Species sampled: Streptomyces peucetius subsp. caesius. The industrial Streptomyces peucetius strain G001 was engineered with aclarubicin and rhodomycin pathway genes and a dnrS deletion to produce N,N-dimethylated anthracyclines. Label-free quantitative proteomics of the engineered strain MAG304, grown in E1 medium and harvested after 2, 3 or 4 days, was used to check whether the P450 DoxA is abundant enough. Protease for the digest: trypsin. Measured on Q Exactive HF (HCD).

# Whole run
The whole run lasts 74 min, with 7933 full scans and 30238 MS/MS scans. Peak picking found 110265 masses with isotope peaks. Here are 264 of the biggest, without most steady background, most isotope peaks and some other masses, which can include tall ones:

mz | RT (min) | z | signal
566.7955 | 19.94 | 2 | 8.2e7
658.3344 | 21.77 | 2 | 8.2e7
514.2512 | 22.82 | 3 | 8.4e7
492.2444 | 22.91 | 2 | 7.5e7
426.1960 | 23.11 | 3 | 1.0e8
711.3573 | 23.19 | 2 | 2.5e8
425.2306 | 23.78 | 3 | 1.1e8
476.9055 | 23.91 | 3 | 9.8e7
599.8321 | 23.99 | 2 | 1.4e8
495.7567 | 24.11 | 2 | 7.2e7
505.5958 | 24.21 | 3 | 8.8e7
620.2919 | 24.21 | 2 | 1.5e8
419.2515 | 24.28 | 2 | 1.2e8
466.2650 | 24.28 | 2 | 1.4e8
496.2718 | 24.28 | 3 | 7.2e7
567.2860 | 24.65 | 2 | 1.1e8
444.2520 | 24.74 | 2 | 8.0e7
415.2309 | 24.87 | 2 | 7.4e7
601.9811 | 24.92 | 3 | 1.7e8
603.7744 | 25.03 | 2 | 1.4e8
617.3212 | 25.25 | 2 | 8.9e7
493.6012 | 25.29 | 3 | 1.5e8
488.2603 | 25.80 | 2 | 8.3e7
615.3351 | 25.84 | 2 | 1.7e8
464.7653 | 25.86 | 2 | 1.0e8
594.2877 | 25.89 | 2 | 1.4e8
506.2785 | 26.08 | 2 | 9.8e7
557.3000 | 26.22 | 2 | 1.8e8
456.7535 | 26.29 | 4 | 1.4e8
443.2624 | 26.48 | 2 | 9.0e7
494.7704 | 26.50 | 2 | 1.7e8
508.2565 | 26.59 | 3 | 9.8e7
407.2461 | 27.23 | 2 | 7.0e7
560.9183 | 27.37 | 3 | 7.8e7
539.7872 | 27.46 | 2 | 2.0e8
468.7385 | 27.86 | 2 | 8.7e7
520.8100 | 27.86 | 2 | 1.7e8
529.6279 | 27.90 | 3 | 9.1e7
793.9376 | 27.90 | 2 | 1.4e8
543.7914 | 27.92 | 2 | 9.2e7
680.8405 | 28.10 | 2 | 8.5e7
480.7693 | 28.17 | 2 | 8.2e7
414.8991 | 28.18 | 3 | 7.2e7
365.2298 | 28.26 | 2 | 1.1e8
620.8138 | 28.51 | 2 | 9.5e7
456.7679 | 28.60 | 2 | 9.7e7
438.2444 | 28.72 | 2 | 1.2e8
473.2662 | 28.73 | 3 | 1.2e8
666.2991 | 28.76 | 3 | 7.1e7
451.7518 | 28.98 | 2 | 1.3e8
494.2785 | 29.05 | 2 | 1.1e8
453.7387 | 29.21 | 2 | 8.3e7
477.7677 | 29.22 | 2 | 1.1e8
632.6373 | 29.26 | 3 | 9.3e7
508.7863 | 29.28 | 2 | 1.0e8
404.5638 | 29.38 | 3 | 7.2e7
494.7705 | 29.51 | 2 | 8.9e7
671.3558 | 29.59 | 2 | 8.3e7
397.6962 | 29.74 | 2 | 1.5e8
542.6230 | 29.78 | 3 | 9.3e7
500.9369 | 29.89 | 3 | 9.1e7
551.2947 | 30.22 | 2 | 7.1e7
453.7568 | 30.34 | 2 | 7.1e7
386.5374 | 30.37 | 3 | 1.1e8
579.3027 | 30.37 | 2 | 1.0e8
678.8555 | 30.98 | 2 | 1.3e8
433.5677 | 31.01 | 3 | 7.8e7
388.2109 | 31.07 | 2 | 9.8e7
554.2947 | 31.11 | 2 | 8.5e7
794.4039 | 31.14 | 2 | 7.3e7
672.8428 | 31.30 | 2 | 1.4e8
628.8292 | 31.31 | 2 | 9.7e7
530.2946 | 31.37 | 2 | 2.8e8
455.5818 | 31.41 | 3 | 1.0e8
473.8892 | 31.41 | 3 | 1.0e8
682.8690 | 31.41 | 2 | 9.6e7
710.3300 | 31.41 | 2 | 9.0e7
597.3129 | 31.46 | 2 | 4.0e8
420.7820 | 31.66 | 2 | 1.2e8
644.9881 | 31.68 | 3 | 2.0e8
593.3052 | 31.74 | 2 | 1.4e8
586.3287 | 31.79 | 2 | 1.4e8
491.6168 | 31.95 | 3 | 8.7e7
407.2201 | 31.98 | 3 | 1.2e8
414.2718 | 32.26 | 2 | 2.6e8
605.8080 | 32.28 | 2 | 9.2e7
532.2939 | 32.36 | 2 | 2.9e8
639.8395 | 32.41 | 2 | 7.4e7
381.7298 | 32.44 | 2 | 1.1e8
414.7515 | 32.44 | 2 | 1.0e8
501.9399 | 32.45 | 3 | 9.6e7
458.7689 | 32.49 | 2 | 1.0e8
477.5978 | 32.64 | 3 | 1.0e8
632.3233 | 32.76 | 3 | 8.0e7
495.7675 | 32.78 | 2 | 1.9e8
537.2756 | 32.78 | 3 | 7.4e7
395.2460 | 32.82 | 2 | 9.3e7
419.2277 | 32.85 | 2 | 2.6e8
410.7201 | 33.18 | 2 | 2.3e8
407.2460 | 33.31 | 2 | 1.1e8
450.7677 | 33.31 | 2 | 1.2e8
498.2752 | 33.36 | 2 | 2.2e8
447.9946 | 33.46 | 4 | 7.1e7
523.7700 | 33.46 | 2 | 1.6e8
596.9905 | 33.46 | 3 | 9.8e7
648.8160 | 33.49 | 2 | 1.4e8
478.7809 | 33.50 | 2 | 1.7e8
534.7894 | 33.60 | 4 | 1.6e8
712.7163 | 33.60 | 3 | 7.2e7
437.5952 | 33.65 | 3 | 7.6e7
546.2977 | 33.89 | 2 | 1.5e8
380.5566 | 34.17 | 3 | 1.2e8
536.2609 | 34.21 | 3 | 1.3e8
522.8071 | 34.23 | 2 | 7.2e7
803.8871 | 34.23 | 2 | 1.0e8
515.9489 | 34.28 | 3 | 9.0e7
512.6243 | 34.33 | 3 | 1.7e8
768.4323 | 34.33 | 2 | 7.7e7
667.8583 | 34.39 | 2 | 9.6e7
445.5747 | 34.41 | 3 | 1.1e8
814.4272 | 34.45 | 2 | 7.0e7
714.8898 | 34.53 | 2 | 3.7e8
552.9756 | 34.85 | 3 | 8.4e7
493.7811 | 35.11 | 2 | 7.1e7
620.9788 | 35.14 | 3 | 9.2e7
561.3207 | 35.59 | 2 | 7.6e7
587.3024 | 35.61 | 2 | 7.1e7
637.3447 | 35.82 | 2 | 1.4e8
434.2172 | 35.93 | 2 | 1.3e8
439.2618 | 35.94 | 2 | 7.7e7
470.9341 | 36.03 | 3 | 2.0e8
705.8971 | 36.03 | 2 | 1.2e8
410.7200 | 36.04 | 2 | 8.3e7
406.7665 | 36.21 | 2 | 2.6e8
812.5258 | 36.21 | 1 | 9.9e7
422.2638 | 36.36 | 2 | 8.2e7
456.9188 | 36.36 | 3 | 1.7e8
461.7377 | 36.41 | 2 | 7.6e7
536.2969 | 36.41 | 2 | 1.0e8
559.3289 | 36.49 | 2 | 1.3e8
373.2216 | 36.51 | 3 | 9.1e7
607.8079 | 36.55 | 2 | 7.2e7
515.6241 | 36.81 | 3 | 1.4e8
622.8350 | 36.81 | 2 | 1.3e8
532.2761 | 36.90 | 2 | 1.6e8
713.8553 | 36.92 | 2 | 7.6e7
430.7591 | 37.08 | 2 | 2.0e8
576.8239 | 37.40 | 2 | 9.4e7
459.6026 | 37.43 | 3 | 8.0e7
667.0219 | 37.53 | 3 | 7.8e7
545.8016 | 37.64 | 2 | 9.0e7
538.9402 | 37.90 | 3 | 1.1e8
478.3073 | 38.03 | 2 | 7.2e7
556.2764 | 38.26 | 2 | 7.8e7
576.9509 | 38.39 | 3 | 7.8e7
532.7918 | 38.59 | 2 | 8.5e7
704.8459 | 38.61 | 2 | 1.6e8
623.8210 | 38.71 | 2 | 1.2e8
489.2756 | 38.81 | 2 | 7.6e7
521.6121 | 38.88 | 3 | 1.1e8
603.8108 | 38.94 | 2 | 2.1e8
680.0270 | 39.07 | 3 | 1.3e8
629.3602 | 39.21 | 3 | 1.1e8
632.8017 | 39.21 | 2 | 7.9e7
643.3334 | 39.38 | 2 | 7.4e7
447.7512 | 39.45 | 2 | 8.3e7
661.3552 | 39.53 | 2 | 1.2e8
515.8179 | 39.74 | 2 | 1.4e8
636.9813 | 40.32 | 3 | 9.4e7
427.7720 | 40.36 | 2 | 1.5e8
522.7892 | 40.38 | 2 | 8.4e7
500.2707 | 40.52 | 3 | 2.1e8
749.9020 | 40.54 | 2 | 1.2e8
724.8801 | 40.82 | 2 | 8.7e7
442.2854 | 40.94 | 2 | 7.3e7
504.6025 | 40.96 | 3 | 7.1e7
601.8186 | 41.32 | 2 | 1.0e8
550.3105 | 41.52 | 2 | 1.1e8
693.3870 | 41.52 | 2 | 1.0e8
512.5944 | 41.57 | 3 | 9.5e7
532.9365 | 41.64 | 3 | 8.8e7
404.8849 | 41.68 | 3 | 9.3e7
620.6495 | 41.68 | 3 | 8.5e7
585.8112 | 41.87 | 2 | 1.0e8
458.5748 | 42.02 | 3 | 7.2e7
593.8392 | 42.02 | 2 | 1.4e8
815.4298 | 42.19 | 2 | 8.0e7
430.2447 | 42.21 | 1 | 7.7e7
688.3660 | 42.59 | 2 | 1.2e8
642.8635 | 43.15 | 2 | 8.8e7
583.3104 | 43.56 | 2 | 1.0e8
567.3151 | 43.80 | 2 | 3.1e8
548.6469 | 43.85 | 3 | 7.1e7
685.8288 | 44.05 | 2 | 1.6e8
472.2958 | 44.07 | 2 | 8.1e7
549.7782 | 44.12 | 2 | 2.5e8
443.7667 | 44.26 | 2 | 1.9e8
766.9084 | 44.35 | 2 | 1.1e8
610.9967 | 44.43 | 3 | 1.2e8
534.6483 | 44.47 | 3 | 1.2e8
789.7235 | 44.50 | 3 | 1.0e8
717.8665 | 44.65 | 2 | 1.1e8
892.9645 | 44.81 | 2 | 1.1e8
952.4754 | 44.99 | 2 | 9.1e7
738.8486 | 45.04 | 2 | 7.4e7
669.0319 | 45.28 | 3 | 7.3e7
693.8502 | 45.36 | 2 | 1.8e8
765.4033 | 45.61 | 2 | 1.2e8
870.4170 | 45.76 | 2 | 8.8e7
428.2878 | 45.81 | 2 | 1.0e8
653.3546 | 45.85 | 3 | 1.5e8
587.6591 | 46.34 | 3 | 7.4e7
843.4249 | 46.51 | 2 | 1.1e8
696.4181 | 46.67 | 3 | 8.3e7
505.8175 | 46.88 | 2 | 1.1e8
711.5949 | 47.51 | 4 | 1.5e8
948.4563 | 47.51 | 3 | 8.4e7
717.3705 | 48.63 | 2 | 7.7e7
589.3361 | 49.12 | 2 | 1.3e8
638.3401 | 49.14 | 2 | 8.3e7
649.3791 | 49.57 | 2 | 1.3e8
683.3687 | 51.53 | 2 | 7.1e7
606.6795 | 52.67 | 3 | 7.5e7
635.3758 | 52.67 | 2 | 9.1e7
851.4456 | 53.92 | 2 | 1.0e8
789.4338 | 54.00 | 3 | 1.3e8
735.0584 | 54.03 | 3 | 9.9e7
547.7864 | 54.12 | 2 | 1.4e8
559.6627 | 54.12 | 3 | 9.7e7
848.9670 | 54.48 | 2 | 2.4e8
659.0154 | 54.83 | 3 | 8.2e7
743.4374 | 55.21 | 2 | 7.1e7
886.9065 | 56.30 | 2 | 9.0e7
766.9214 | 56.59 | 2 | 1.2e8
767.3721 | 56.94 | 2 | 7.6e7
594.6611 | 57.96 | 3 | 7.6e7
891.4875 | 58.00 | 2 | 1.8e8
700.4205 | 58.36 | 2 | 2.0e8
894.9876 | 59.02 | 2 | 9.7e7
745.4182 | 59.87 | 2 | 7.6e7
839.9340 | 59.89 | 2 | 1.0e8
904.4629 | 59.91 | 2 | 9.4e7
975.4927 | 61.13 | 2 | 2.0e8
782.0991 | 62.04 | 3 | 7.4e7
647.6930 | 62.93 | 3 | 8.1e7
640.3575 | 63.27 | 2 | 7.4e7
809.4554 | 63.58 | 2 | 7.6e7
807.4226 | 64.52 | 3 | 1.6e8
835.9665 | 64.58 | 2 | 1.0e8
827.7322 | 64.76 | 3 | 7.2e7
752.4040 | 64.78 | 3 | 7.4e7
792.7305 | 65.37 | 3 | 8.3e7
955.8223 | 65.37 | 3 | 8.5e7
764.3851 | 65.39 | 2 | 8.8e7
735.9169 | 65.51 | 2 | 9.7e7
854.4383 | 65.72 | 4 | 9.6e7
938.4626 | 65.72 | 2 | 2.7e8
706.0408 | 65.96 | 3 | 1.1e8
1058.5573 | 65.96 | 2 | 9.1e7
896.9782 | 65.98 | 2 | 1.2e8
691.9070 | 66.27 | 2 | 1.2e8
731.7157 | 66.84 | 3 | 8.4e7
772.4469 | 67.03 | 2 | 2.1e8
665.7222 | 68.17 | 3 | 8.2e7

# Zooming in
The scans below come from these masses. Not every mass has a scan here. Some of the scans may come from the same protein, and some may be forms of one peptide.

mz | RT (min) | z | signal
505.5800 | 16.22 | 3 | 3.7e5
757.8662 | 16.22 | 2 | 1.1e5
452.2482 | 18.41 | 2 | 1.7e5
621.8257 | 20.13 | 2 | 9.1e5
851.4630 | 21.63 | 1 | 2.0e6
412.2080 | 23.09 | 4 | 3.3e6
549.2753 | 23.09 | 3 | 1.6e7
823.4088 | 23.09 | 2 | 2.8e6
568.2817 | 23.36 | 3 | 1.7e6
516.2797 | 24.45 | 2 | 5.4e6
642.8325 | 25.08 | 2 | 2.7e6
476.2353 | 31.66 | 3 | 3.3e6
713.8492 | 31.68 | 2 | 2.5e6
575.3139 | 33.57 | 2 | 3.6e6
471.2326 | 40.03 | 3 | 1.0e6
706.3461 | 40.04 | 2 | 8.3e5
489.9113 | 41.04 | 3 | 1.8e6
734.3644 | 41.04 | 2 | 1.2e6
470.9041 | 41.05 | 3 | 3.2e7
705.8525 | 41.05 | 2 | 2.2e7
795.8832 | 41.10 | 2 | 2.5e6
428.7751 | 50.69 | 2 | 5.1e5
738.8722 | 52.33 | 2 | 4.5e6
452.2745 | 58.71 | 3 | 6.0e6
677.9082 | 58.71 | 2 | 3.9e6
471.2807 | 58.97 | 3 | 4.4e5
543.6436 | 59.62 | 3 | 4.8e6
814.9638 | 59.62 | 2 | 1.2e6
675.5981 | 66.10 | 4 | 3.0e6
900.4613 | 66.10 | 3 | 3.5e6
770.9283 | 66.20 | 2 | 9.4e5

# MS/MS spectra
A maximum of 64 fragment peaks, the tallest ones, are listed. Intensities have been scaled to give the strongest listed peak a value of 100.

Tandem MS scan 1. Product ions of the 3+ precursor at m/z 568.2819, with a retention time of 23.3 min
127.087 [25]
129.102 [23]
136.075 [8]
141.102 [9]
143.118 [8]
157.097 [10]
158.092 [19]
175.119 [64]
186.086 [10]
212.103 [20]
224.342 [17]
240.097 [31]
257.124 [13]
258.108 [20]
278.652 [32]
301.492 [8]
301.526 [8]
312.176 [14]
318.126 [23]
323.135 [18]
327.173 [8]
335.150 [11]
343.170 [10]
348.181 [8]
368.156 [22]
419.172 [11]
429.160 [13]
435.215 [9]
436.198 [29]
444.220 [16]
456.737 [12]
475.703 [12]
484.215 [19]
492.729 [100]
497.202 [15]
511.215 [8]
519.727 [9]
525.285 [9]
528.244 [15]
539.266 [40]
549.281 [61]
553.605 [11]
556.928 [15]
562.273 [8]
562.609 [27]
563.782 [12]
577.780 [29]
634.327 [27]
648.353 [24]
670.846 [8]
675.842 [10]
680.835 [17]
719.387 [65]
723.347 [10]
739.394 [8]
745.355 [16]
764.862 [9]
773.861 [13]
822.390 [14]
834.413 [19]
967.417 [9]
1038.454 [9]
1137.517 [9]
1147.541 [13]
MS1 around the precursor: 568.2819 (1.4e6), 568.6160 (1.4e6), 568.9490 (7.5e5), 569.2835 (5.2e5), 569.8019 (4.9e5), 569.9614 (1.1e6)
Candidate sequences:
1. [Carbamidomethyl]-REGRPSEDAVLTC[Carbamidomethyl]R (leaning, 70%)
Explained peaks: 158.09 (y1-17), 175.12 (y1), 278.65 (b4(2+)), 318.13 (y2-17), 335.15 (y2), 343.17 (b2), 419.17 (y3-17), 429.16 (internal PSED), 435.22 (b7(2+)), 436.20 (y3), 484.22 (b8-17(2+)), 492.73 (b8(2+)), 528.24 (b9(2+)), 539.27 (b4-17), 549.28 (y4), 562.27 (parent-18(3+)), 562.61 (parent-17(3+)), 577.78 (b10(2+)), 634.33 (b11(2+)), 648.35 (y5), 675.84 (b12-18(2+)), 680.84 (y12(2+)), 719.39 (y6), 723.35 (b6-17), 745.36 (y13(2+)), 764.86 (b13(2+)), 834.41 (y7), 967.42 (b8-17), 1038.45 (b9-17), 1137.52 (b10-17), 1147.54 (y10)

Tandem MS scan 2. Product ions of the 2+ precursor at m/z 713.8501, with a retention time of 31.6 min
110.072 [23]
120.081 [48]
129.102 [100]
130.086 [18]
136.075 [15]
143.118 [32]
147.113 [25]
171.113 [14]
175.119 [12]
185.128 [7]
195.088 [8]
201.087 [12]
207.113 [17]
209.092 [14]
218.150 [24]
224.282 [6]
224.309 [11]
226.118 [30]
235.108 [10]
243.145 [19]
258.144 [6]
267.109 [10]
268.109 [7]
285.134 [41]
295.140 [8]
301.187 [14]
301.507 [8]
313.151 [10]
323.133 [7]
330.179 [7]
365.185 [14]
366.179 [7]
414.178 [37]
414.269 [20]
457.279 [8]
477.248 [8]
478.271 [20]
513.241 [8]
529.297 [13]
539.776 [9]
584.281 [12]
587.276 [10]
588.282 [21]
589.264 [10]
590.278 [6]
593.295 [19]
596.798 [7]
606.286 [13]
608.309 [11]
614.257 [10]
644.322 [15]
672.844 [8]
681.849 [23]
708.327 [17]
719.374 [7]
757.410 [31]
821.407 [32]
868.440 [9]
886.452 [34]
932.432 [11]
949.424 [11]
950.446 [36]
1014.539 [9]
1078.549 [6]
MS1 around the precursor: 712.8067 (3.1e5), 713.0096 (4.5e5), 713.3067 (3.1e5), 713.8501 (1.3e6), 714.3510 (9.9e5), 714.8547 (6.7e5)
Candidate sequences:
1. FSNKEIDDLM[Oxidation]AK (confident, 99%)
Explained peaks: 120.08 (immonium F), 129.10 (y1-18), 130.09 (y1-17), 147.11 (y1), 207.11 (a2), 218.15 (y2), 235.11 (b2), 301.19 (y3-64), 330.18 (internal SNK), 365.19 (y3), 414.27 (y4-64), 477.25 (b4), 478.27 (y4), 529.30 (y5-64), 539.78 (y9(2+)), 588.28 (b5-18), 589.26 (b5-17), 593.30 (y5), 596.80 (y10(2+)), 606.29 (b5), 644.32 (y6-64), 681.85 (parent-64(2+)), 708.33 (y6), 719.37 (b6), 757.41 (y7-64), 821.41 (y7), 886.45 (y8-64), 932.43 (y8-18), 949.42 (b8), 950.45 (y8), 1078.55 (y9)

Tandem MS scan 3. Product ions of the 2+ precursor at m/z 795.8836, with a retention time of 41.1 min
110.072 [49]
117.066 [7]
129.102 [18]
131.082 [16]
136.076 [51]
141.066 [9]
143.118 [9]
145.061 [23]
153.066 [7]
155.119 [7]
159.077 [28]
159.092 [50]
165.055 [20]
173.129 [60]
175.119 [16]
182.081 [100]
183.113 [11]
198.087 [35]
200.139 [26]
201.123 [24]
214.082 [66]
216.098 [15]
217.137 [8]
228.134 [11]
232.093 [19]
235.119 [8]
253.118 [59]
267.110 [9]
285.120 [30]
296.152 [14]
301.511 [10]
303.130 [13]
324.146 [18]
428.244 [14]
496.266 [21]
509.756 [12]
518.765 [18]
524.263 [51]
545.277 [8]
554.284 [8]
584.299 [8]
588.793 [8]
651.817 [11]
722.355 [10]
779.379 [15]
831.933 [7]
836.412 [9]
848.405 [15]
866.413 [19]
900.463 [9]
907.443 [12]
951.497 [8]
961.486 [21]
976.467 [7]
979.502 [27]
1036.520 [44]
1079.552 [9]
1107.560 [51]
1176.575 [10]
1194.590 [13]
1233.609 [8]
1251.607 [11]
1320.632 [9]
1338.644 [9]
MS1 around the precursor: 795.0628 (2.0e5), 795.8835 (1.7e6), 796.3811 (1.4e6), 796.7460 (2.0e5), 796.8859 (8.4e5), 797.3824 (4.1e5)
Candidate sequences:
1. TVWHPTGSLGASGSAY (confident, 99%)
Explained peaks: 110.07 (immonium H), 117.07 (internal GS-28), 131.08 (internal TG-28), 136.08 (immonium Y), 141.07 (internal TG-18), 145.06 (internal GS), 159.08 (internal TG), 159.09 (immonium W), 173.13 (a2), 182.08 (y1), 183.11 (b2-18), 198.09 (internal GAS-18), 201.12 (b2), 214.08 (internal SGS-18), 216.10 (internal GAS), 232.09 (internal SGS), 235.12 (internal HP), 253.12 (y2), 296.15 (internal WH-28), 303.13 (internal ASGS), 324.15 (internal WH), 496.27 (a4), 509.76 (b10-18(2+)), 518.77 (b10(2+)), 524.26 (b4), 545.28 (b11-18(2+)), 554.28 (b11(2+)), 588.79 (b12-18(2+)), 722.36 (b6), 779.38 (b7), 848.41 (b8-18), 866.41 (b8), 961.49 (b9-18), 979.50 (b9), 1036.52 (b10), 1107.56 (b11), 1176.58 (b12-18), 1194.59 (b12), 1233.61 (b13-18), 1251.61 (b13), 1320.63 (b14-18), 1338.64 (b14)

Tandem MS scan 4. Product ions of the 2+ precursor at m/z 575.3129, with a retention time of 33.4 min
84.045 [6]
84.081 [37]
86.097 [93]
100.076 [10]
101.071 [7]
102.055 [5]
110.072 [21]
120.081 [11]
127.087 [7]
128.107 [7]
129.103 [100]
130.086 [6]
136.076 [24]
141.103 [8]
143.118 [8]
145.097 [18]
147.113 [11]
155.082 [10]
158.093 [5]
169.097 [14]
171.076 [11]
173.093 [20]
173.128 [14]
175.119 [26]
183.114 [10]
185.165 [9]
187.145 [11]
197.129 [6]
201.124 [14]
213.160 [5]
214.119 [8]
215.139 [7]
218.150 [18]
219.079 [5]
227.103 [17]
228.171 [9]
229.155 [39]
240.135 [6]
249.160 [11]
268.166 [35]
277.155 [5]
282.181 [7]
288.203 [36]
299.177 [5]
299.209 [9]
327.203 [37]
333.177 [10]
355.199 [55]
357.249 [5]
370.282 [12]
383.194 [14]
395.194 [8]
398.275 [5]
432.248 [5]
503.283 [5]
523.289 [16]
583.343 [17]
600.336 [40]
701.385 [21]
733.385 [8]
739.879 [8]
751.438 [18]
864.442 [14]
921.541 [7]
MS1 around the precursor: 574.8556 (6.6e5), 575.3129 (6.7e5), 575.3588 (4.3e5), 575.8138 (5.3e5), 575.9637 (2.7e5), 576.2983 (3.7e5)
Candidate sequences:
1. ATLYTPAVDAK (confident, 99%)
Explained peaks: 84.08 (immonium K-17), 86.10 (immonium L/I), 129.10 (y1-18), 130.09 (y1-17), 136.08 (immonium Y), 145.10 (a2), 147.11 (y1), 155.08 (b2-18), 173.09 (b2), 201.12 (y2-17), 218.15 (y2), 268.17 (b3-18), 333.18 (y3), 383.19 (internal PAVD), 432.25 (y4), 503.28 (y5), 600.34 (y6), 701.39 (y7), 864.44 (y8)

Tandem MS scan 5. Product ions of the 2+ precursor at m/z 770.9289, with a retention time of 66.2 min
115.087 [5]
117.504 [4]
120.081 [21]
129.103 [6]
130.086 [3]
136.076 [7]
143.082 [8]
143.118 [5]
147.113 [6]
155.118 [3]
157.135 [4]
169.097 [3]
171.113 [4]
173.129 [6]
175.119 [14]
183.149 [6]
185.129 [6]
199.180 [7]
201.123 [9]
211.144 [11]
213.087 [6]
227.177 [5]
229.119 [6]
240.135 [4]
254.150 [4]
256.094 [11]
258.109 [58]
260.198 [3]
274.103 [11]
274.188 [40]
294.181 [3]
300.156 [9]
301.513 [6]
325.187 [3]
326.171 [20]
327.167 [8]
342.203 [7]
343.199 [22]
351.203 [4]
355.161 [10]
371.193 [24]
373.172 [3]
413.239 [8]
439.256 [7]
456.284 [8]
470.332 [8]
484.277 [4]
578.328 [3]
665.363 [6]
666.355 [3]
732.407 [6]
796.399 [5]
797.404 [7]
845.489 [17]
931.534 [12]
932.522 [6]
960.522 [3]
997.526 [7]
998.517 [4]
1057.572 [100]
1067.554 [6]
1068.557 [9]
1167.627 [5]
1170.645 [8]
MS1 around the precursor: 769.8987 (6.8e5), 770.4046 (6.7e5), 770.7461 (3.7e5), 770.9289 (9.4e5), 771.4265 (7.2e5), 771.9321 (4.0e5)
Candidate sequences:
1. AADLLPDIVLMDVR (confident, 99%)
Explained peaks: 115.09 (a2), 143.08 (b2), 175.12 (y1), 183.15 (internal LP-28), 199.18 (internal LL-28), 201.12 (internal DL-28), 211.14 (internal LP), 213.09 (internal PD), 227.18 (internal LL), 229.12 (internal DL), 258.11 (b3), 274.19 (y2), 300.16 (internal ADL), 326.17 (internal LPD), 342.20 (internal DLL), 343.20 (a4), 371.19 (b4), 413.24 (internal ADLL), 439.26 (internal DLLP), 456.28 (a5), 484.28 (b5), 732.41 (y6), 845.49 (y7), 960.52 (y8), 1057.57 (y9), 1170.65 (y10)

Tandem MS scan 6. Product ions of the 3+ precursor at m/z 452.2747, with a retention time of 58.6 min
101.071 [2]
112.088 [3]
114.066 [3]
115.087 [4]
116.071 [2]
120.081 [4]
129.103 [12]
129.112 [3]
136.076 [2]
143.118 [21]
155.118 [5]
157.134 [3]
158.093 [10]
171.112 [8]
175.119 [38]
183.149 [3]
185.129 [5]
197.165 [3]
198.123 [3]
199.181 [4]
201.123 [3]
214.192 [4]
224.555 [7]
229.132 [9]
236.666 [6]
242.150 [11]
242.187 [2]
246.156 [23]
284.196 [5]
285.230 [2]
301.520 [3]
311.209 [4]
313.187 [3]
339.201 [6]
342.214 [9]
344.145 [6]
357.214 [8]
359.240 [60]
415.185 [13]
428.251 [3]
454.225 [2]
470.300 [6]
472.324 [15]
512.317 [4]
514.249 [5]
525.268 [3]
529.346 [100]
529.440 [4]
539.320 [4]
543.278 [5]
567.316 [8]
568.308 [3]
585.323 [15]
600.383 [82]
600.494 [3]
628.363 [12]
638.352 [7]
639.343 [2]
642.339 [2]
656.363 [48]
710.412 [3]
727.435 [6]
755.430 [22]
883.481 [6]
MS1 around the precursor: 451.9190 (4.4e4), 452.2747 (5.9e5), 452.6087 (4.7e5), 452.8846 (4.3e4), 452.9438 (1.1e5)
Candidate sequences:
1. KLDLDAVAGILAR (confident, 99%)
Explained peaks: 112.09 (immonium R-17), 129.11 (immonium R), 143.12 (internal AV-28), 157.13 (internal LA-28), 158.09 (y1-17), 171.11 (internal AV), 175.12 (y1), 185.13 (internal LA), 214.19 (a2), 229.13 (y2-17), 236.67 (y4(2+)), 242.15 (internal AVA), 242.19 (b2), 246.16 (y2), 284.20 (internal GIL), 339.20 (b3-18), 342.21 (y3-17), 344.15 (internal DLD), 357.21 (b3), 359.24 (y3), 415.19 (internal DLDA), 470.30 (b4), 472.32 (y4), 512.32 (y5-17), 529.35 (y5), 567.32 (b5-18), 585.32 (b5), 600.38 (y6), 628.36 (a6), 638.35 (b6-18), 656.36 (b6), 727.44 (a7), 755.43 (b7), 883.48 (b9)

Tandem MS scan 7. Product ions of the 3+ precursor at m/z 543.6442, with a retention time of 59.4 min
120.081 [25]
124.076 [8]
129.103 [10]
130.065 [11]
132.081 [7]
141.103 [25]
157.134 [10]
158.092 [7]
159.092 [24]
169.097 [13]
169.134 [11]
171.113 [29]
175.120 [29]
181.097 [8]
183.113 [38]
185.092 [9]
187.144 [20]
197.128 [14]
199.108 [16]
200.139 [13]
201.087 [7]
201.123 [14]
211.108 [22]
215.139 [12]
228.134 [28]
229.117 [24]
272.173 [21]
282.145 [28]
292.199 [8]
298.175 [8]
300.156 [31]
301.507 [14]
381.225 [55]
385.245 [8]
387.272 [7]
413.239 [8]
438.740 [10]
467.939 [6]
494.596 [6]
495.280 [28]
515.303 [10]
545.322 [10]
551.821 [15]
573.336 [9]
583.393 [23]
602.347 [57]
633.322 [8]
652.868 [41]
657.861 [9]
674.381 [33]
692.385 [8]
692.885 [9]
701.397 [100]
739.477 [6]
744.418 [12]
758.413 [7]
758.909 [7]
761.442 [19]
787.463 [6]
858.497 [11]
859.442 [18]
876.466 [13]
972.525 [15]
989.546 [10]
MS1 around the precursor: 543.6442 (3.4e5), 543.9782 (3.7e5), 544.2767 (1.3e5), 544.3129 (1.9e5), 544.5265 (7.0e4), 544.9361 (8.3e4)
Candidate sequences:
1. INPTTIIDFVSRPR (confident, 99%)
Explained peaks: 120.08 (immonium F), 158.09 (y1-17), 171.11 (internal PT-28), 175.12 (y1), 181.10 (internal PT-18), 187.14 (internal TI-28), 197.13 (internal TI-18), 199.11 (internal PT), 200.14 (a2), 201.12 (internal ID-28), 211.11 (b2-17), 215.14 (internal TI), 228.13 (b2), 229.12 (internal ID), 272.17 (y2), 282.15 (internal PTT-18), 300.16 (internal PTT), 381.23 (y6(2+)), 413.24 (internal PTTI), 438.74 (y7(2+)), 495.28 (y8(2+)), 515.30 (y4), 551.82 (y9(2+)), 602.35 (y10(2+)), 652.87 (y11(2+)), 692.39 (y12-18(2+)), 692.89 (y12-17(2+)), 701.40 (y12(2+)), 744.42 (y6-17), 758.41 (y13(2+)), 758.91 (y13(2+)+i), 761.44 (y6), 859.44 (y7-17), 876.47 (y7), 972.53 (y8-17), 989.55 (y8)

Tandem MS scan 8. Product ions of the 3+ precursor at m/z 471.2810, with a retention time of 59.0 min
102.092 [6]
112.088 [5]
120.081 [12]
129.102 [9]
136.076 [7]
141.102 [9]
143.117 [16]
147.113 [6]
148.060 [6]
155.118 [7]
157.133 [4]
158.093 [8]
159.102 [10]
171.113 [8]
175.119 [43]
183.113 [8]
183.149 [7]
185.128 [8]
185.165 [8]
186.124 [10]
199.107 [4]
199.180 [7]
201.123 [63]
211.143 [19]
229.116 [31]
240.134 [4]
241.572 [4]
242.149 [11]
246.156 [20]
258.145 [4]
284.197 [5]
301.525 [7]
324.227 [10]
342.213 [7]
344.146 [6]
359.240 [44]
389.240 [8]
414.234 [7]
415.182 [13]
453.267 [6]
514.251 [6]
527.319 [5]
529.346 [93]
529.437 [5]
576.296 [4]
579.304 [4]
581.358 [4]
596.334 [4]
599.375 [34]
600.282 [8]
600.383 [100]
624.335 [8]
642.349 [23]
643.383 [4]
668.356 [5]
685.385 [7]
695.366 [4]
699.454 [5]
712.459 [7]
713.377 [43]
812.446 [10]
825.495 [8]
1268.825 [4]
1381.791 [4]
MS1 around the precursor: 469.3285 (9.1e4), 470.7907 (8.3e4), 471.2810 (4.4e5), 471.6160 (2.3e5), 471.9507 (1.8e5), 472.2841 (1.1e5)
Candidate sequences:
1. [Carbamidomethyl]-KLDLDAVAGILAR (tentative, 45%)
2. K[Carbamidomethyl]LDLDAVAGILAR (tentative, 40%)
Localization is not certain.
Explained peaks under the best match: 112.09 (immonium R-17), 141.10 (b2-18(2+)), 143.12 (internal AV-28), 157.13 (internal LA-28), 158.09 (y1-17), 171.11 (internal AV), 175.12 (y1), 185.13 (internal LA), 186.12 (b1), 199.11 (b3-17(2+)), 201.12 (internal LD-28), 229.12 (internal LD), 242.15 (internal AVA), 246.16 (y2), 284.20 (internal GIL), 342.21 (y3-17), 344.15 (internal DLD), 359.24 (y3), 414.23 (b3), 415.18 (internal DLDA), 527.32 (b4), 529.35 (y5), 600.38 (y6), 624.34 (b5-18), 642.35 (b5), 685.39 (a6), 695.37 (b6-18), 699.45 (y7), 713.38 (b6), 812.45 (b7)

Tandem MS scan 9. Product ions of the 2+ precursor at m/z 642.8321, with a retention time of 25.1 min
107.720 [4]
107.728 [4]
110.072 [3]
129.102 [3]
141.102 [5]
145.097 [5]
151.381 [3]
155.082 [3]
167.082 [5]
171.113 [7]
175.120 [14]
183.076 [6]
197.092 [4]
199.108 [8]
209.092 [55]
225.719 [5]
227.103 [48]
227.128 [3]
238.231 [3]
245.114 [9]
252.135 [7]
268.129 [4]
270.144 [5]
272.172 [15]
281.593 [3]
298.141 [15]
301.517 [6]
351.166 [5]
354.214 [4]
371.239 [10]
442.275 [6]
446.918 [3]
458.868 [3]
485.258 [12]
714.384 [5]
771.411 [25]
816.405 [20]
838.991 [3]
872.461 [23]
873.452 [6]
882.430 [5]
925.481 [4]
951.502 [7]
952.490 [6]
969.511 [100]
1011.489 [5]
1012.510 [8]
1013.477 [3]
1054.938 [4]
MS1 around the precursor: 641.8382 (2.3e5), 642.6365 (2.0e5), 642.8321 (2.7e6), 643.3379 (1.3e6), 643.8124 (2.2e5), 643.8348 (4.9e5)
Candidate sequences:
1. [Acetyl]-TTAPTGGNTAPVR (confident, 99%)
Explained peaks: 171.11 (internal PT-28), 175.12 (y1), 199.11 (internal PT), 227.10 (b2-18), 245.11 (b2), 252.14 (internal TAP-18), 270.14 (internal TAP), 298.14 (b3-18), 354.21 (y3-17), 371.24 (y3), 442.28 (y4), 485.26 (y10(2+)), 714.38 (y7), 771.41 (y8), 872.46 (y9), 951.50 (y10-18), 952.49 (y10-17), 969.51 (y10), 1011.49 (b11)

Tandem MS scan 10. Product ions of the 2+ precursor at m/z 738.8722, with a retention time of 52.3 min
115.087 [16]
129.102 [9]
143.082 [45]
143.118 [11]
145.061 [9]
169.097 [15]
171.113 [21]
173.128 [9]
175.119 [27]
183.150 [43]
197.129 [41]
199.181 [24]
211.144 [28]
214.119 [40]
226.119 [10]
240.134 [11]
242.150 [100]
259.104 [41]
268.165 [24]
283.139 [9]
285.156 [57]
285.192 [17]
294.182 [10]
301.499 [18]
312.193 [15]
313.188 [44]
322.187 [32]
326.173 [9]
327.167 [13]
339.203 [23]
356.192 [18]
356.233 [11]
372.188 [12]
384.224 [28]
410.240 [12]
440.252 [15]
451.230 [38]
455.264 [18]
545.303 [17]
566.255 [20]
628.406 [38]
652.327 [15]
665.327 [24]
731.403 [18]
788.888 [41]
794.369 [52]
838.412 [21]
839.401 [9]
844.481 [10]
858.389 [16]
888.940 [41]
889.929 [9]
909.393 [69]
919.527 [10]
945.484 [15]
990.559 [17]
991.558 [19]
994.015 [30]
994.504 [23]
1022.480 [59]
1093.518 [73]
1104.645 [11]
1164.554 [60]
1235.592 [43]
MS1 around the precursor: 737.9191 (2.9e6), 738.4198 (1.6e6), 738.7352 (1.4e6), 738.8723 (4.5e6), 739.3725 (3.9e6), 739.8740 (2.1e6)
Candidate sequences:
1. AAVAAALDEVDEFR (confident, 99%)
Explained peaks: 115.09 (a2), 143.08 (b2), 143.12 (internal AV-28), 171.11 (internal AV), 175.12 (y1), 214.12 (internal AAA), 242.15 (b3), 285.19 (a4), 313.19 (b4), 322.19 (y2), 384.22 (b5), 451.23 (y3), 455.26 (b6), 566.26 (y4), 665.33 (y5), 794.37 (y6), 909.39 (y7), 1022.48 (y8), 1093.52 (y9), 1164.55 (y10), 1235.59 (y11)

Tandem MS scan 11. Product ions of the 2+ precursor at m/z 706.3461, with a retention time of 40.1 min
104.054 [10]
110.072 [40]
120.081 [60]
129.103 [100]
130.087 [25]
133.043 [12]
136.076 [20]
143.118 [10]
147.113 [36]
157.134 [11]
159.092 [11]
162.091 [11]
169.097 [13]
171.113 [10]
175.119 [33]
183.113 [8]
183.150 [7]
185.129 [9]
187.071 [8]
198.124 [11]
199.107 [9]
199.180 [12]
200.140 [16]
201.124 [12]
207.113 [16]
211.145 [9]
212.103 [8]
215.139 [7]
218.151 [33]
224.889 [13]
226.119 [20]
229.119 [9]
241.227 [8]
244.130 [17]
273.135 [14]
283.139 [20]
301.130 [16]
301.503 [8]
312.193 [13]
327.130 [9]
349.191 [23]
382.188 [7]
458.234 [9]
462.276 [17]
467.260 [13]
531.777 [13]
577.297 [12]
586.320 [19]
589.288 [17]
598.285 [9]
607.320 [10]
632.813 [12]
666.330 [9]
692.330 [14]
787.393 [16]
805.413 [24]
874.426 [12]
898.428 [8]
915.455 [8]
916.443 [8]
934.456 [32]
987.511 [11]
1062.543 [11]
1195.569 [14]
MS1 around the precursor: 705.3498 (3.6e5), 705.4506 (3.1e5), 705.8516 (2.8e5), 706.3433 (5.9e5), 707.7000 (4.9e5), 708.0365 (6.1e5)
Against scan 2, this peptide measures about 15.01 Da lighter. Recurring here: that scan's y1 and y2. Moved by the same mass, divided by the ion's charge: that scan's y10(2+) to 589.29.
Candidate sequences:
1. FSN[Deamidated]KEIDDLMAK (confident, 99%)
Explained peaks: 104.05 (immonium M), 120.08 (immonium F), 129.10 (y1-18), 130.09 (y1-17), 147.11 (y1), 200.14 (y2-18), 201.12 (y2-17), 207.11 (a2), 218.15 (y2), 349.19 (y3), 462.28 (y4), 531.78 (y9(2+)), 577.30 (y5), 589.29 (y10(2+)), 632.81 (y11(2+)), 692.33 (y6), 787.39 (y7-18), 805.41 (y7), 916.44 (y8-18), 934.46 (y8), 1062.54 (y9)

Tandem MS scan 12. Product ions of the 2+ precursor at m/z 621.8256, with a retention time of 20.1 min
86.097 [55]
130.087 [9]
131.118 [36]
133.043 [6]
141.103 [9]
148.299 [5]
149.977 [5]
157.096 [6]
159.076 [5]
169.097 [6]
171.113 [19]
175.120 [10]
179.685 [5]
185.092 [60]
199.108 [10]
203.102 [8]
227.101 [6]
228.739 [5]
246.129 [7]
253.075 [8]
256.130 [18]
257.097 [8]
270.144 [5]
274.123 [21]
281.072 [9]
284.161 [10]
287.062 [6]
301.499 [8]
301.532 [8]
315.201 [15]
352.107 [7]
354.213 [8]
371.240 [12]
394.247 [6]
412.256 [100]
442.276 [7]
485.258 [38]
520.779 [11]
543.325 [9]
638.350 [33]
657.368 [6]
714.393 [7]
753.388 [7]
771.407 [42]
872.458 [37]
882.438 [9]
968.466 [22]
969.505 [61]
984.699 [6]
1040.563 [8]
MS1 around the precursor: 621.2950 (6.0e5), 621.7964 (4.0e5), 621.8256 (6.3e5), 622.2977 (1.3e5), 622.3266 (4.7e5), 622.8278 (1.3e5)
Relative to scan 9, the neutral mass is about 42.01 Da lighter. The peaks in common include that scan's y1, y3, y4, y7, y8, y9, y10 and y10(2+). Moved by the same mass: that scan's b2 to 203.10.
Candidate sequences:
1. TTAPTGGNTAPVR (confident, 99%)
Explained peaks: 141.10 (internal AP-28), 159.08 (internal TG), 169.10 (internal AP), 171.11 (internal PT-28), 175.12 (y1), 185.09 (b2-18), 199.11 (internal PT), 203.10 (b2), 256.13 (b3-18), 270.14 (internal TAP), 354.21 (y3-17), 371.24 (y3), 442.28 (y4), 485.26 (y10(2+)), 520.78 (y11(2+)), 543.33 (y5), 657.37 (y6), 714.39 (y7), 771.41 (y8), 872.46 (y9), 969.51 (y10)
Likely also present: IC[Carbamidomethyl]SQDPEPPAK [z=2] - 274.12 (b2), 315.20 (y3), 412.26 (y4), 638.35 (y6), 968.47 (y9)

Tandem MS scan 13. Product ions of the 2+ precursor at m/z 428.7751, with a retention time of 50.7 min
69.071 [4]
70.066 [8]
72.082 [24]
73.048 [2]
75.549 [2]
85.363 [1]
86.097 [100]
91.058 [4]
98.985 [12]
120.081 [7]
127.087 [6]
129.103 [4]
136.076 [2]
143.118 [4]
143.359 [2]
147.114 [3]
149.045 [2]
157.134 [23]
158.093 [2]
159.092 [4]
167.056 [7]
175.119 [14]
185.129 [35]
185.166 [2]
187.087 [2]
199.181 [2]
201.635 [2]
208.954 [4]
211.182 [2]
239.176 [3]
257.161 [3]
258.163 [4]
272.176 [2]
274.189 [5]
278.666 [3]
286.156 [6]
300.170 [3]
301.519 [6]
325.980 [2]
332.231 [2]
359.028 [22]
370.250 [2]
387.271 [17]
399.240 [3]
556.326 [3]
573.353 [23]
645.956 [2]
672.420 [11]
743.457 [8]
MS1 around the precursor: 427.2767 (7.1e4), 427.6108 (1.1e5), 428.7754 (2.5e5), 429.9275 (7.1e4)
Candidate sequences:
1. IAVWLVR (confident, 99%)
Explained peaks: 72.08 (immonium V), 86.10 (immonium L/I), 157.13 (a2), 158.09 (y1-17), 159.09 (immonium W), 175.12 (y1), 185.13 (b2), 257.16 (y2-17), 258.16 (internal VW-28), 272.18 (internal WL-28), 274.19 (y2), 278.67 (y4-17(2+)), 286.16 (internal VW), 300.17 (internal WL), 370.25 (y3-17), 387.27 (y3), 399.24 (internal VWL), 556.33 (y4-17), 573.35 (y4), 672.42 (y5), 743.46 (y6)

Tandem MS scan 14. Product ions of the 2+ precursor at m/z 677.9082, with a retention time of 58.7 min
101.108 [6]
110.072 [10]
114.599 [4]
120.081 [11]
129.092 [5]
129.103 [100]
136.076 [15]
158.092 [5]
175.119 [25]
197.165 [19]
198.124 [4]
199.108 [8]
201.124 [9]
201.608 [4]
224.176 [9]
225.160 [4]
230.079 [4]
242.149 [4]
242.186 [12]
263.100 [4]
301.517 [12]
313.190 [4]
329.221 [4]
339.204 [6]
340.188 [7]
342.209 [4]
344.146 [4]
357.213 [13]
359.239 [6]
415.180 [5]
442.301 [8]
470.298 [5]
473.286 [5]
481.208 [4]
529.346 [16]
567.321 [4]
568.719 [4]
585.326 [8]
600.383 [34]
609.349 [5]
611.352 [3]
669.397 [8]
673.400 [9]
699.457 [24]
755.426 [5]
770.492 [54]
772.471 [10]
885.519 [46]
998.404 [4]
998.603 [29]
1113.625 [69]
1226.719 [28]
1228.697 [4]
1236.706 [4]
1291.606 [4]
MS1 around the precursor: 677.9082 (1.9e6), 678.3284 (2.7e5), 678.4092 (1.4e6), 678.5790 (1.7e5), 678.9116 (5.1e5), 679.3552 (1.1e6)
The same neutral mass as scan 6, at another charge and at about the same time. Shared peaks include scan 6's b3, b4, b5, b7, y1, y3, y5 and y6.
Candidate sequences:
1. KLDLDAVAGILAR (confident, 99%)
Explained peaks: 101.11 (a1), 158.09 (y1-17), 175.12 (y1), 224.18 (b2-18), 225.16 (b2-17), 242.15 (internal AVA), 242.19 (b2), 329.22 (a3), 339.20 (b3-18), 340.19 (b3-17), 342.21 (y3-17), 344.15 (internal DLD), 357.21 (b3), 359.24 (y3), 415.18 (internal DLDA), 442.30 (a4), 470.30 (b4), 529.35 (y5), 567.32 (b5-18), 585.33 (b5), 600.38 (y6), 669.40 (parent-17(2+)), 699.46 (y7), 755.43 (b7), 770.49 (y8), 885.52 (y9), 998.60 (y10), 1113.63 (y11), 1226.72 (y12)

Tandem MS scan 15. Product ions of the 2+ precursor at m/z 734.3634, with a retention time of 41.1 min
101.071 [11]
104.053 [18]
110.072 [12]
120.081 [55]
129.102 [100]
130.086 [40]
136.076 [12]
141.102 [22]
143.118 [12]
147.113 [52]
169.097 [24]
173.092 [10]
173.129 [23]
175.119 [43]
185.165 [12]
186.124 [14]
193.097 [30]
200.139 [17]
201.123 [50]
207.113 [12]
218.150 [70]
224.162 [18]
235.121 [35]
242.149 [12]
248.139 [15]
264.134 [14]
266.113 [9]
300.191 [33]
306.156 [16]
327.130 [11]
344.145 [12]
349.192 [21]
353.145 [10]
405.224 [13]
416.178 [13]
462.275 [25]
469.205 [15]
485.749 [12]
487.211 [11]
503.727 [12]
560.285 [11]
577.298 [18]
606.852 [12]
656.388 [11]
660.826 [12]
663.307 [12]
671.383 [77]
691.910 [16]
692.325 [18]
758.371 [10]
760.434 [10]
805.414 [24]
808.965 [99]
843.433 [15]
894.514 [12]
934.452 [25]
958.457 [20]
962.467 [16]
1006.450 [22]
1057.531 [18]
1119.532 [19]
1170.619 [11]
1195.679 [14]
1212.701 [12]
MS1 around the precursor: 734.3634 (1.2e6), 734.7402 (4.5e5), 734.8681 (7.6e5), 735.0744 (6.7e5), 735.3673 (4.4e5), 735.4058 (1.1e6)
Candidate sequences: no confident match

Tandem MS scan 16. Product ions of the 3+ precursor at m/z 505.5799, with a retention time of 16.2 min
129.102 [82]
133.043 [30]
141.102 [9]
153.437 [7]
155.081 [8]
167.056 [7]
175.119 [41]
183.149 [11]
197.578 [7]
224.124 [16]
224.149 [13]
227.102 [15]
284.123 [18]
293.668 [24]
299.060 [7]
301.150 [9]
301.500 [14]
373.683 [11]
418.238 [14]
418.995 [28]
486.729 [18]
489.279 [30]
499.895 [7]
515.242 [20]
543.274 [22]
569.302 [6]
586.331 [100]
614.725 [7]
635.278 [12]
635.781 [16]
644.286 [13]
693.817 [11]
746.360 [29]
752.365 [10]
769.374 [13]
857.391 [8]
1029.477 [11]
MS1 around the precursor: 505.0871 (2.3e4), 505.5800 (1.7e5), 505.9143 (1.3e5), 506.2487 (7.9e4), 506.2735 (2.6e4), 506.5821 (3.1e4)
Candidate sequences:
1. KVEEGPEC[Carbamidomethyl]PAKDR (confident, 99%)
Explained peaks: 133.04 (immonium C(cam)), 155.08 (internal GP), 175.12 (y1), 227.10 (internal PE), 284.12 (internal EGP), 293.67 (y5(2+)), 373.68 (y6(2+)), 418.24 (y3), 486.73 (y8(2+)), 489.28 (y4), 515.24 (y9(2+)), 543.27 (b5), 569.30 (y5-17), 586.33 (y5), 635.28 (y11-18(2+)), 635.78 (y11-18(2+)+i), 644.29 (y11(2+)), 693.82 (y12(2+)), 746.36 (y6), 769.37 (b7), 857.39 (y7-18), 1029.48 (y9)

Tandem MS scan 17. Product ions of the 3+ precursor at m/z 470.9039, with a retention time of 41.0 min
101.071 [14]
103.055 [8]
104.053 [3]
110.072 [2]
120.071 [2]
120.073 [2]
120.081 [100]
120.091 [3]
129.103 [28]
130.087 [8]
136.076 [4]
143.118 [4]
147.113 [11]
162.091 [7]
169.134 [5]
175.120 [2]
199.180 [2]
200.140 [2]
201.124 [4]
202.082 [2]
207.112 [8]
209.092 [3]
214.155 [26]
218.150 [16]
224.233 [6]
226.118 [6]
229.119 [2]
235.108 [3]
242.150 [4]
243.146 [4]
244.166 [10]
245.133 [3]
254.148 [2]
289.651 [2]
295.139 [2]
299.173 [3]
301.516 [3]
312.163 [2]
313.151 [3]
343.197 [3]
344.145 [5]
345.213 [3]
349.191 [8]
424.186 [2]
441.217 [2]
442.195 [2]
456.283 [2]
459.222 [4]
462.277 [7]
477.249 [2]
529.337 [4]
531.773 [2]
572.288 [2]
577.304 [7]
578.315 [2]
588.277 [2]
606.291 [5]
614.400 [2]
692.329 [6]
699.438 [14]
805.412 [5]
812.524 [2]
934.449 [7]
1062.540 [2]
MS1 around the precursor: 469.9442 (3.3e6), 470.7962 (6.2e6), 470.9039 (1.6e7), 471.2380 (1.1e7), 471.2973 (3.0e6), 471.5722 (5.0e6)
Compared with scan 11, this peptide measures about 0.99 Da lighter. Shared peaks include that scan's y3, y4, y5, y6, y7, y8, y9 and y9(2+).
Candidate sequences:
1. FSNKEIDDLMAK (confident, 99%)
Explained peaks: 104.05 (immonium M), 120.08 (immonium F), 129.10 (y1-18), 130.09 (y1-17), 147.11 (y1), 200.14 (y2-18), 201.12 (y2-17), 202.08 (internal SN), 207.11 (a2), 218.15 (y2), 229.12 (internal ID), 235.11 (b2), 243.15 (internal NK), 245.13 (internal LM), 295.14 (b5-17(2+)), 344.15 (internal IDD), 349.19 (y3), 459.22 (y8-17(2+)), 462.28 (y4), 477.25 (b4), 531.77 (y9(2+)), 577.30 (y5), 588.28 (b5-18), 606.29 (b5), 692.33 (y6), 805.41 (y7), 934.45 (y8), 1062.54 (y9)

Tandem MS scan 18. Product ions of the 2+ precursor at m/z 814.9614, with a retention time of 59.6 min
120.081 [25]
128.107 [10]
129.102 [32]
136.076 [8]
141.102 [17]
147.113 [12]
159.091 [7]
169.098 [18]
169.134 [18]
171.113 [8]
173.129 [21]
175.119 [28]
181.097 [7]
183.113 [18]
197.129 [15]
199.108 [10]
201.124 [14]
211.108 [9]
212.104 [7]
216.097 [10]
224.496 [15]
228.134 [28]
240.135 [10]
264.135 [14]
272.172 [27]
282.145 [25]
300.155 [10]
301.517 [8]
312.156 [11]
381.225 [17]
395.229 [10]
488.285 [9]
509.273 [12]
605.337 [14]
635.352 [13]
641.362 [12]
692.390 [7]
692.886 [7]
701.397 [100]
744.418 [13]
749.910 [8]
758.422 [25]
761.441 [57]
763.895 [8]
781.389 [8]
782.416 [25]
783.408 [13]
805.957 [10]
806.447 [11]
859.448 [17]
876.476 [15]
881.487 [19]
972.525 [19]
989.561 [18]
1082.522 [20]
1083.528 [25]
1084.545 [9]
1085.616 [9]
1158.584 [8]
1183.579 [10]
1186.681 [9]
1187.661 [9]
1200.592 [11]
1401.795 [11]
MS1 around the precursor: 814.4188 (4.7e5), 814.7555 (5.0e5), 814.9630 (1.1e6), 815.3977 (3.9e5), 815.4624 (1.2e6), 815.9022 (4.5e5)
The same neutral mass as scan 7, in a different charge state and at about the same time. The peaks in common include scan 7's b2, y1, y2, y6, y7, y8, y12(2+) and y13(2+).
Candidate sequences:
1. INPTTIIDFVSRPR (confident, 99%)
Explained peaks: 120.08 (immonium F), 171.11 (internal PT-28), 175.12 (y1), 181.10 (internal PT-18), 199.11 (internal PT), 211.11 (b2-17), 212.10 (internal NP), 228.13 (b2), 272.17 (y2), 282.15 (internal PTT-18), 300.16 (internal PTT), 509.27 (b5-18), 692.39 (y12-18(2+)), 692.89 (y12-17(2+)), 701.40 (y12(2+)), 744.42 (y6-17), 749.91 (y13-17(2+)), 758.42 (y13(2+)), 761.44 (y6), 805.96 (parent-18(2+)), 806.45 (parent-17(2+)), 859.45 (y7-17), 876.48 (y7), 972.53 (y8-17), 989.56 (y8), 1085.62 (y9-17), 1186.68 (y10-17), 1401.80 (y12)

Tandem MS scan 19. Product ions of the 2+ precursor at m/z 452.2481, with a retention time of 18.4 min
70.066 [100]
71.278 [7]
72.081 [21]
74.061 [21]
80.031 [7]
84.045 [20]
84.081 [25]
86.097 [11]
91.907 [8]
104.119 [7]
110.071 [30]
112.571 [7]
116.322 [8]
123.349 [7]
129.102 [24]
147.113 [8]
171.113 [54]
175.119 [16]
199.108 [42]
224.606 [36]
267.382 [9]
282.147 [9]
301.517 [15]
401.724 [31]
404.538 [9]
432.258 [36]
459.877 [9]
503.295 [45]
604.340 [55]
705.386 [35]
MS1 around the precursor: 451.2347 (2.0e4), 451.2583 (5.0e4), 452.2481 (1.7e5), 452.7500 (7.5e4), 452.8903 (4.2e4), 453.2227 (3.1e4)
Candidate sequences:
1. TPTTAASVR (confident, 99%)
Explained peaks: 70.07 (immonium P), 72.08 (immonium V), 74.06 (a1), 171.11 (a2), 175.12 (y1), 199.11 (b2), 282.15 (b3-18), 401.72 (y8(2+)), 432.26 (y4), 503.30 (y5), 604.34 (y6), 705.39 (y7)

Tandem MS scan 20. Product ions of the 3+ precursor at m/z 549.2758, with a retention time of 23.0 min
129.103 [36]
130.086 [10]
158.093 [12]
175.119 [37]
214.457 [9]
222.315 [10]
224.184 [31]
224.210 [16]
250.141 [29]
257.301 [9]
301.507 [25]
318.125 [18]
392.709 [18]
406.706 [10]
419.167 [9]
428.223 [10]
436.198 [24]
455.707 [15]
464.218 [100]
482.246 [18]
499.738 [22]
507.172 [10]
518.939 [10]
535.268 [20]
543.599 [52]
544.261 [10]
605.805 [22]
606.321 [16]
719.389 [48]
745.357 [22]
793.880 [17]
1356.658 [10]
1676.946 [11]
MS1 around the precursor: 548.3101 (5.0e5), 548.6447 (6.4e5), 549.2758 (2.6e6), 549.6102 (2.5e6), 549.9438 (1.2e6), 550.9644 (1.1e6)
Candidate sequences:
1. REGRPSEDAVLTC[Carbamidomethyl]R (confident, 98%)
Explained peaks: 158.09 (y1-17), 175.12 (y1), 250.14 (b4(2+)), 318.13 (y2-17), 406.71 (b7(2+)), 419.17 (y3-17), 436.20 (y3), 455.71 (b8-17(2+)), 464.22 (b8(2+)), 482.25 (b4-17), 499.74 (b9(2+)), 543.60 (parent-17(3+)), 719.39 (y6), 745.36 (y13(2+))

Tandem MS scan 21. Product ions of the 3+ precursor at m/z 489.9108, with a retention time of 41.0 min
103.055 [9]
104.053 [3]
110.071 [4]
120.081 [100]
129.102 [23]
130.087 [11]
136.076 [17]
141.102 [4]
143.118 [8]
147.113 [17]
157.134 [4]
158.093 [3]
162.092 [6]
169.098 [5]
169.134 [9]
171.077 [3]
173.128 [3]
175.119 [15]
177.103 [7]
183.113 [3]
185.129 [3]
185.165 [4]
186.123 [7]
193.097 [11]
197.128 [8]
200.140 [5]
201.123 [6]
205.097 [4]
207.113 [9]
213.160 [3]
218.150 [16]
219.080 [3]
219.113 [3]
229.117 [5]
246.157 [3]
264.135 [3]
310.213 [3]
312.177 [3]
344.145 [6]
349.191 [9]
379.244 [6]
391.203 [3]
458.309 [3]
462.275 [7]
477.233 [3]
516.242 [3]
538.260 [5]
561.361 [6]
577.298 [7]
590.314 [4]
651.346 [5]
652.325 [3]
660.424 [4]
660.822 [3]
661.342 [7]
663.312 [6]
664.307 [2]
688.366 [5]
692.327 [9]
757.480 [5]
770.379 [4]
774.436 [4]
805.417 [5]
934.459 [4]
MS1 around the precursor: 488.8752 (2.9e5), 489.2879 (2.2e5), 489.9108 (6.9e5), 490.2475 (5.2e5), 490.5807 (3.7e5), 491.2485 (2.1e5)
Relative to scan 17, this peptide measures about 57.02 Da heavier. Shared peaks include that scan's y1, y2, y3, y4, y5, y6, y7 and y8. Moved by the same mass: that scan's b5 to 663.31.
Candidate sequences:
1. [Carbamidomethyl]-FSNKEIDDLMAK (tentative, 60%)
2. FSNK[Carbamidomethyl]EIDDLMAK (doubtful, 10%)
Localization is not certain.
Explained peaks under the best match: 104.05 (immonium M), 120.08 (immonium F), 129.10 (y1-18), 130.09 (y1-17), 147.11 (y1), 177.10 (a1), 200.14 (y2-18), 201.12 (y2-17), 205.10 (b1), 218.15 (y2), 229.12 (internal ID), 264.14 (a2), 344.15 (internal IDD), 349.19 (y3), 462.28 (y4), 577.30 (y5), 663.31 (b5), 692.33 (y6), 805.42 (y7), 934.46 (y8)

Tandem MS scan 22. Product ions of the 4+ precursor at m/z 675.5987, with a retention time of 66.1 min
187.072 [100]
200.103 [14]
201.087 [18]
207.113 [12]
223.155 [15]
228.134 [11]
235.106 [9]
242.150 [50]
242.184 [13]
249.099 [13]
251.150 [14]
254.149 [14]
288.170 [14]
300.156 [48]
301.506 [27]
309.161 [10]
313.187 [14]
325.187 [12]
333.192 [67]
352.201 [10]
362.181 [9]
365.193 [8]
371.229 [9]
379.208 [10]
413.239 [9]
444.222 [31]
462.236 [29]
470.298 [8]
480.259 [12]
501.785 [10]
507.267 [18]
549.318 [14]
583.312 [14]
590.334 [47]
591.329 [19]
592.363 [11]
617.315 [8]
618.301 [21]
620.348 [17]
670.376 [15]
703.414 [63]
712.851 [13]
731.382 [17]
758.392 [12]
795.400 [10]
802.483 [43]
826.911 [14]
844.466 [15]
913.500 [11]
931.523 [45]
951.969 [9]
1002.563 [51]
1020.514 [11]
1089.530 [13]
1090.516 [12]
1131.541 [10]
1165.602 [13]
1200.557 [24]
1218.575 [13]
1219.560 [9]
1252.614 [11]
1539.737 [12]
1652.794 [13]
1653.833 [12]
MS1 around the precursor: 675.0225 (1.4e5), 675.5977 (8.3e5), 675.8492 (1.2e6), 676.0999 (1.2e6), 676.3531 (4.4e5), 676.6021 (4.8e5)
Candidate sequences:
1. DALQAAVQHIIDDGSYAEVLKEWK (confident, 99%)
Explained peaks: 187.07 (b2), 200.10 (internal QA), 201.09 (internal AE), 207.11 (internal YA-28), 223.16 (internal HI-28), 228.13 (internal VQ), 235.11 (internal YA), 242.15 (internal LQ), 242.18 (internal LK), 251.15 (internal HI), 300.16 (b3), 313.19 (internal ALQ), 333.19 (y2), 365.19 (internal VQH), 371.23 (internal LKE), 379.21 (internal QHI), 413.24 (internal AEVL), 444.22 (y3-18), 462.24 (y3), 470.30 (internal EVLK), 501.79 (y8(2+)), 583.31 (y9(2+)), 590.33 (y4), 703.41 (y5), 712.85 (y12(2+)), 802.48 (y6), 826.91 (y14(2+)), 931.52 (y7), 1002.56 (y8), 1539.74 (y13)

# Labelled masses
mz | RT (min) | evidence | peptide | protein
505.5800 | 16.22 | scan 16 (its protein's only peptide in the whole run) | KVEEGPEC[Carbamidomethyl]PAKDR | SPOR domain-containing protein (A0ABY6I7G7) (rests on one peptide)
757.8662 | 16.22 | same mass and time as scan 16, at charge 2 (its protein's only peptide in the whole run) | KVEEGPEC[Carbamidomethyl]PAKDR | SPOR domain-containing protein (A0ABY6I7G7) (rests on one peptide)
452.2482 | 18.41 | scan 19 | TPTTAASVR | -
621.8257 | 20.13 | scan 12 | TTAPTGGNTAPVR | Transcriptional repressor (A0ABY6I4X4)
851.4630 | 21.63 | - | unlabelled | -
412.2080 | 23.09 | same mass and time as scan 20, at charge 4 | REGRPSEDAVLTC[Carbamidomethyl]R | -
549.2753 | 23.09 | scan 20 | REGRPSEDAVLTC[Carbamidomethyl]R | -
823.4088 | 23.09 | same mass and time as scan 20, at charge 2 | REGRPSEDAVLTC[Carbamidomethyl]R | -
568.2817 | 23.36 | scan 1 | [Carbamidomethyl]-REGRPSEDAVLTC[Carbamidomethyl]R (uncertain) | -
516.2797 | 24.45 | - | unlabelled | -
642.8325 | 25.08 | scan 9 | [Acetyl]-TTAPTGGNTAPVR | Transcriptional repressor (A0ABY6I4X4)
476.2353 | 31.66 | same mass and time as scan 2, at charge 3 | FSNKEIDDLM[Oxidation]AK | -
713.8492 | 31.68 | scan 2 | FSNKEIDDLM[Oxidation]AK | -
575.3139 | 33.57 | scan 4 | ATLYTPAVDAK | -
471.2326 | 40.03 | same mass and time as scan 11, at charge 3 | FSN[Deamidated]KEIDDLMAK | -
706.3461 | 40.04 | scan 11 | FSN[Deamidated]KEIDDLMAK | -
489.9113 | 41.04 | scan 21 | [Carbamidomethyl]-FSNKEIDDLMAK (uncertain) | -
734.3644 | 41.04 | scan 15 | unlabelled | -
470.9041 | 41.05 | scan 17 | FSNKEIDDLMAK | -
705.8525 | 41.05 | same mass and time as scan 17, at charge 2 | FSNKEIDDLMAK | -
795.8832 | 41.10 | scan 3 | TVWHPTGSLGASGSAY | Aldehyde dehydrogenase family protein (A0ABY6IAL2)
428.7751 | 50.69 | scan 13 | IAVWLVR | -
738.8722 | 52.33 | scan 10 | AAVAAALDEVDEFR | Transcriptional repressor (A0ABY6I4X4)
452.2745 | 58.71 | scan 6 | KLDLDAVAGILAR | -
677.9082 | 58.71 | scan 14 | KLDLDAVAGILAR | -
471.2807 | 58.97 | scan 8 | [Carbamidomethyl]-KLDLDAVAGILAR (site uncertain) | -
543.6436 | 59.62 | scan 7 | INPTTIIDFVSRPR | -
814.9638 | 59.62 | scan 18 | INPTTIIDFVSRPR | -
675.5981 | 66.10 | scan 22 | DALQAAVQHIIDDGSYAEVLKEWK | -
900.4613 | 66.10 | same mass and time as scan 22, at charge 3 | DALQAAVQHIIDDGSYAEVLKEWK | -
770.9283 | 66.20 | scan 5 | AADLLPDIVLMDVR | Response regulator transcription factor (A0ABY6I9J6)

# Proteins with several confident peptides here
- Scans 9, 10 and 12: 2 peptides of Transcriptional repressor (OGH68_11380, A0ABY6I4X4). These scans cover residues 2-14 and 22-35 of its 143 residues.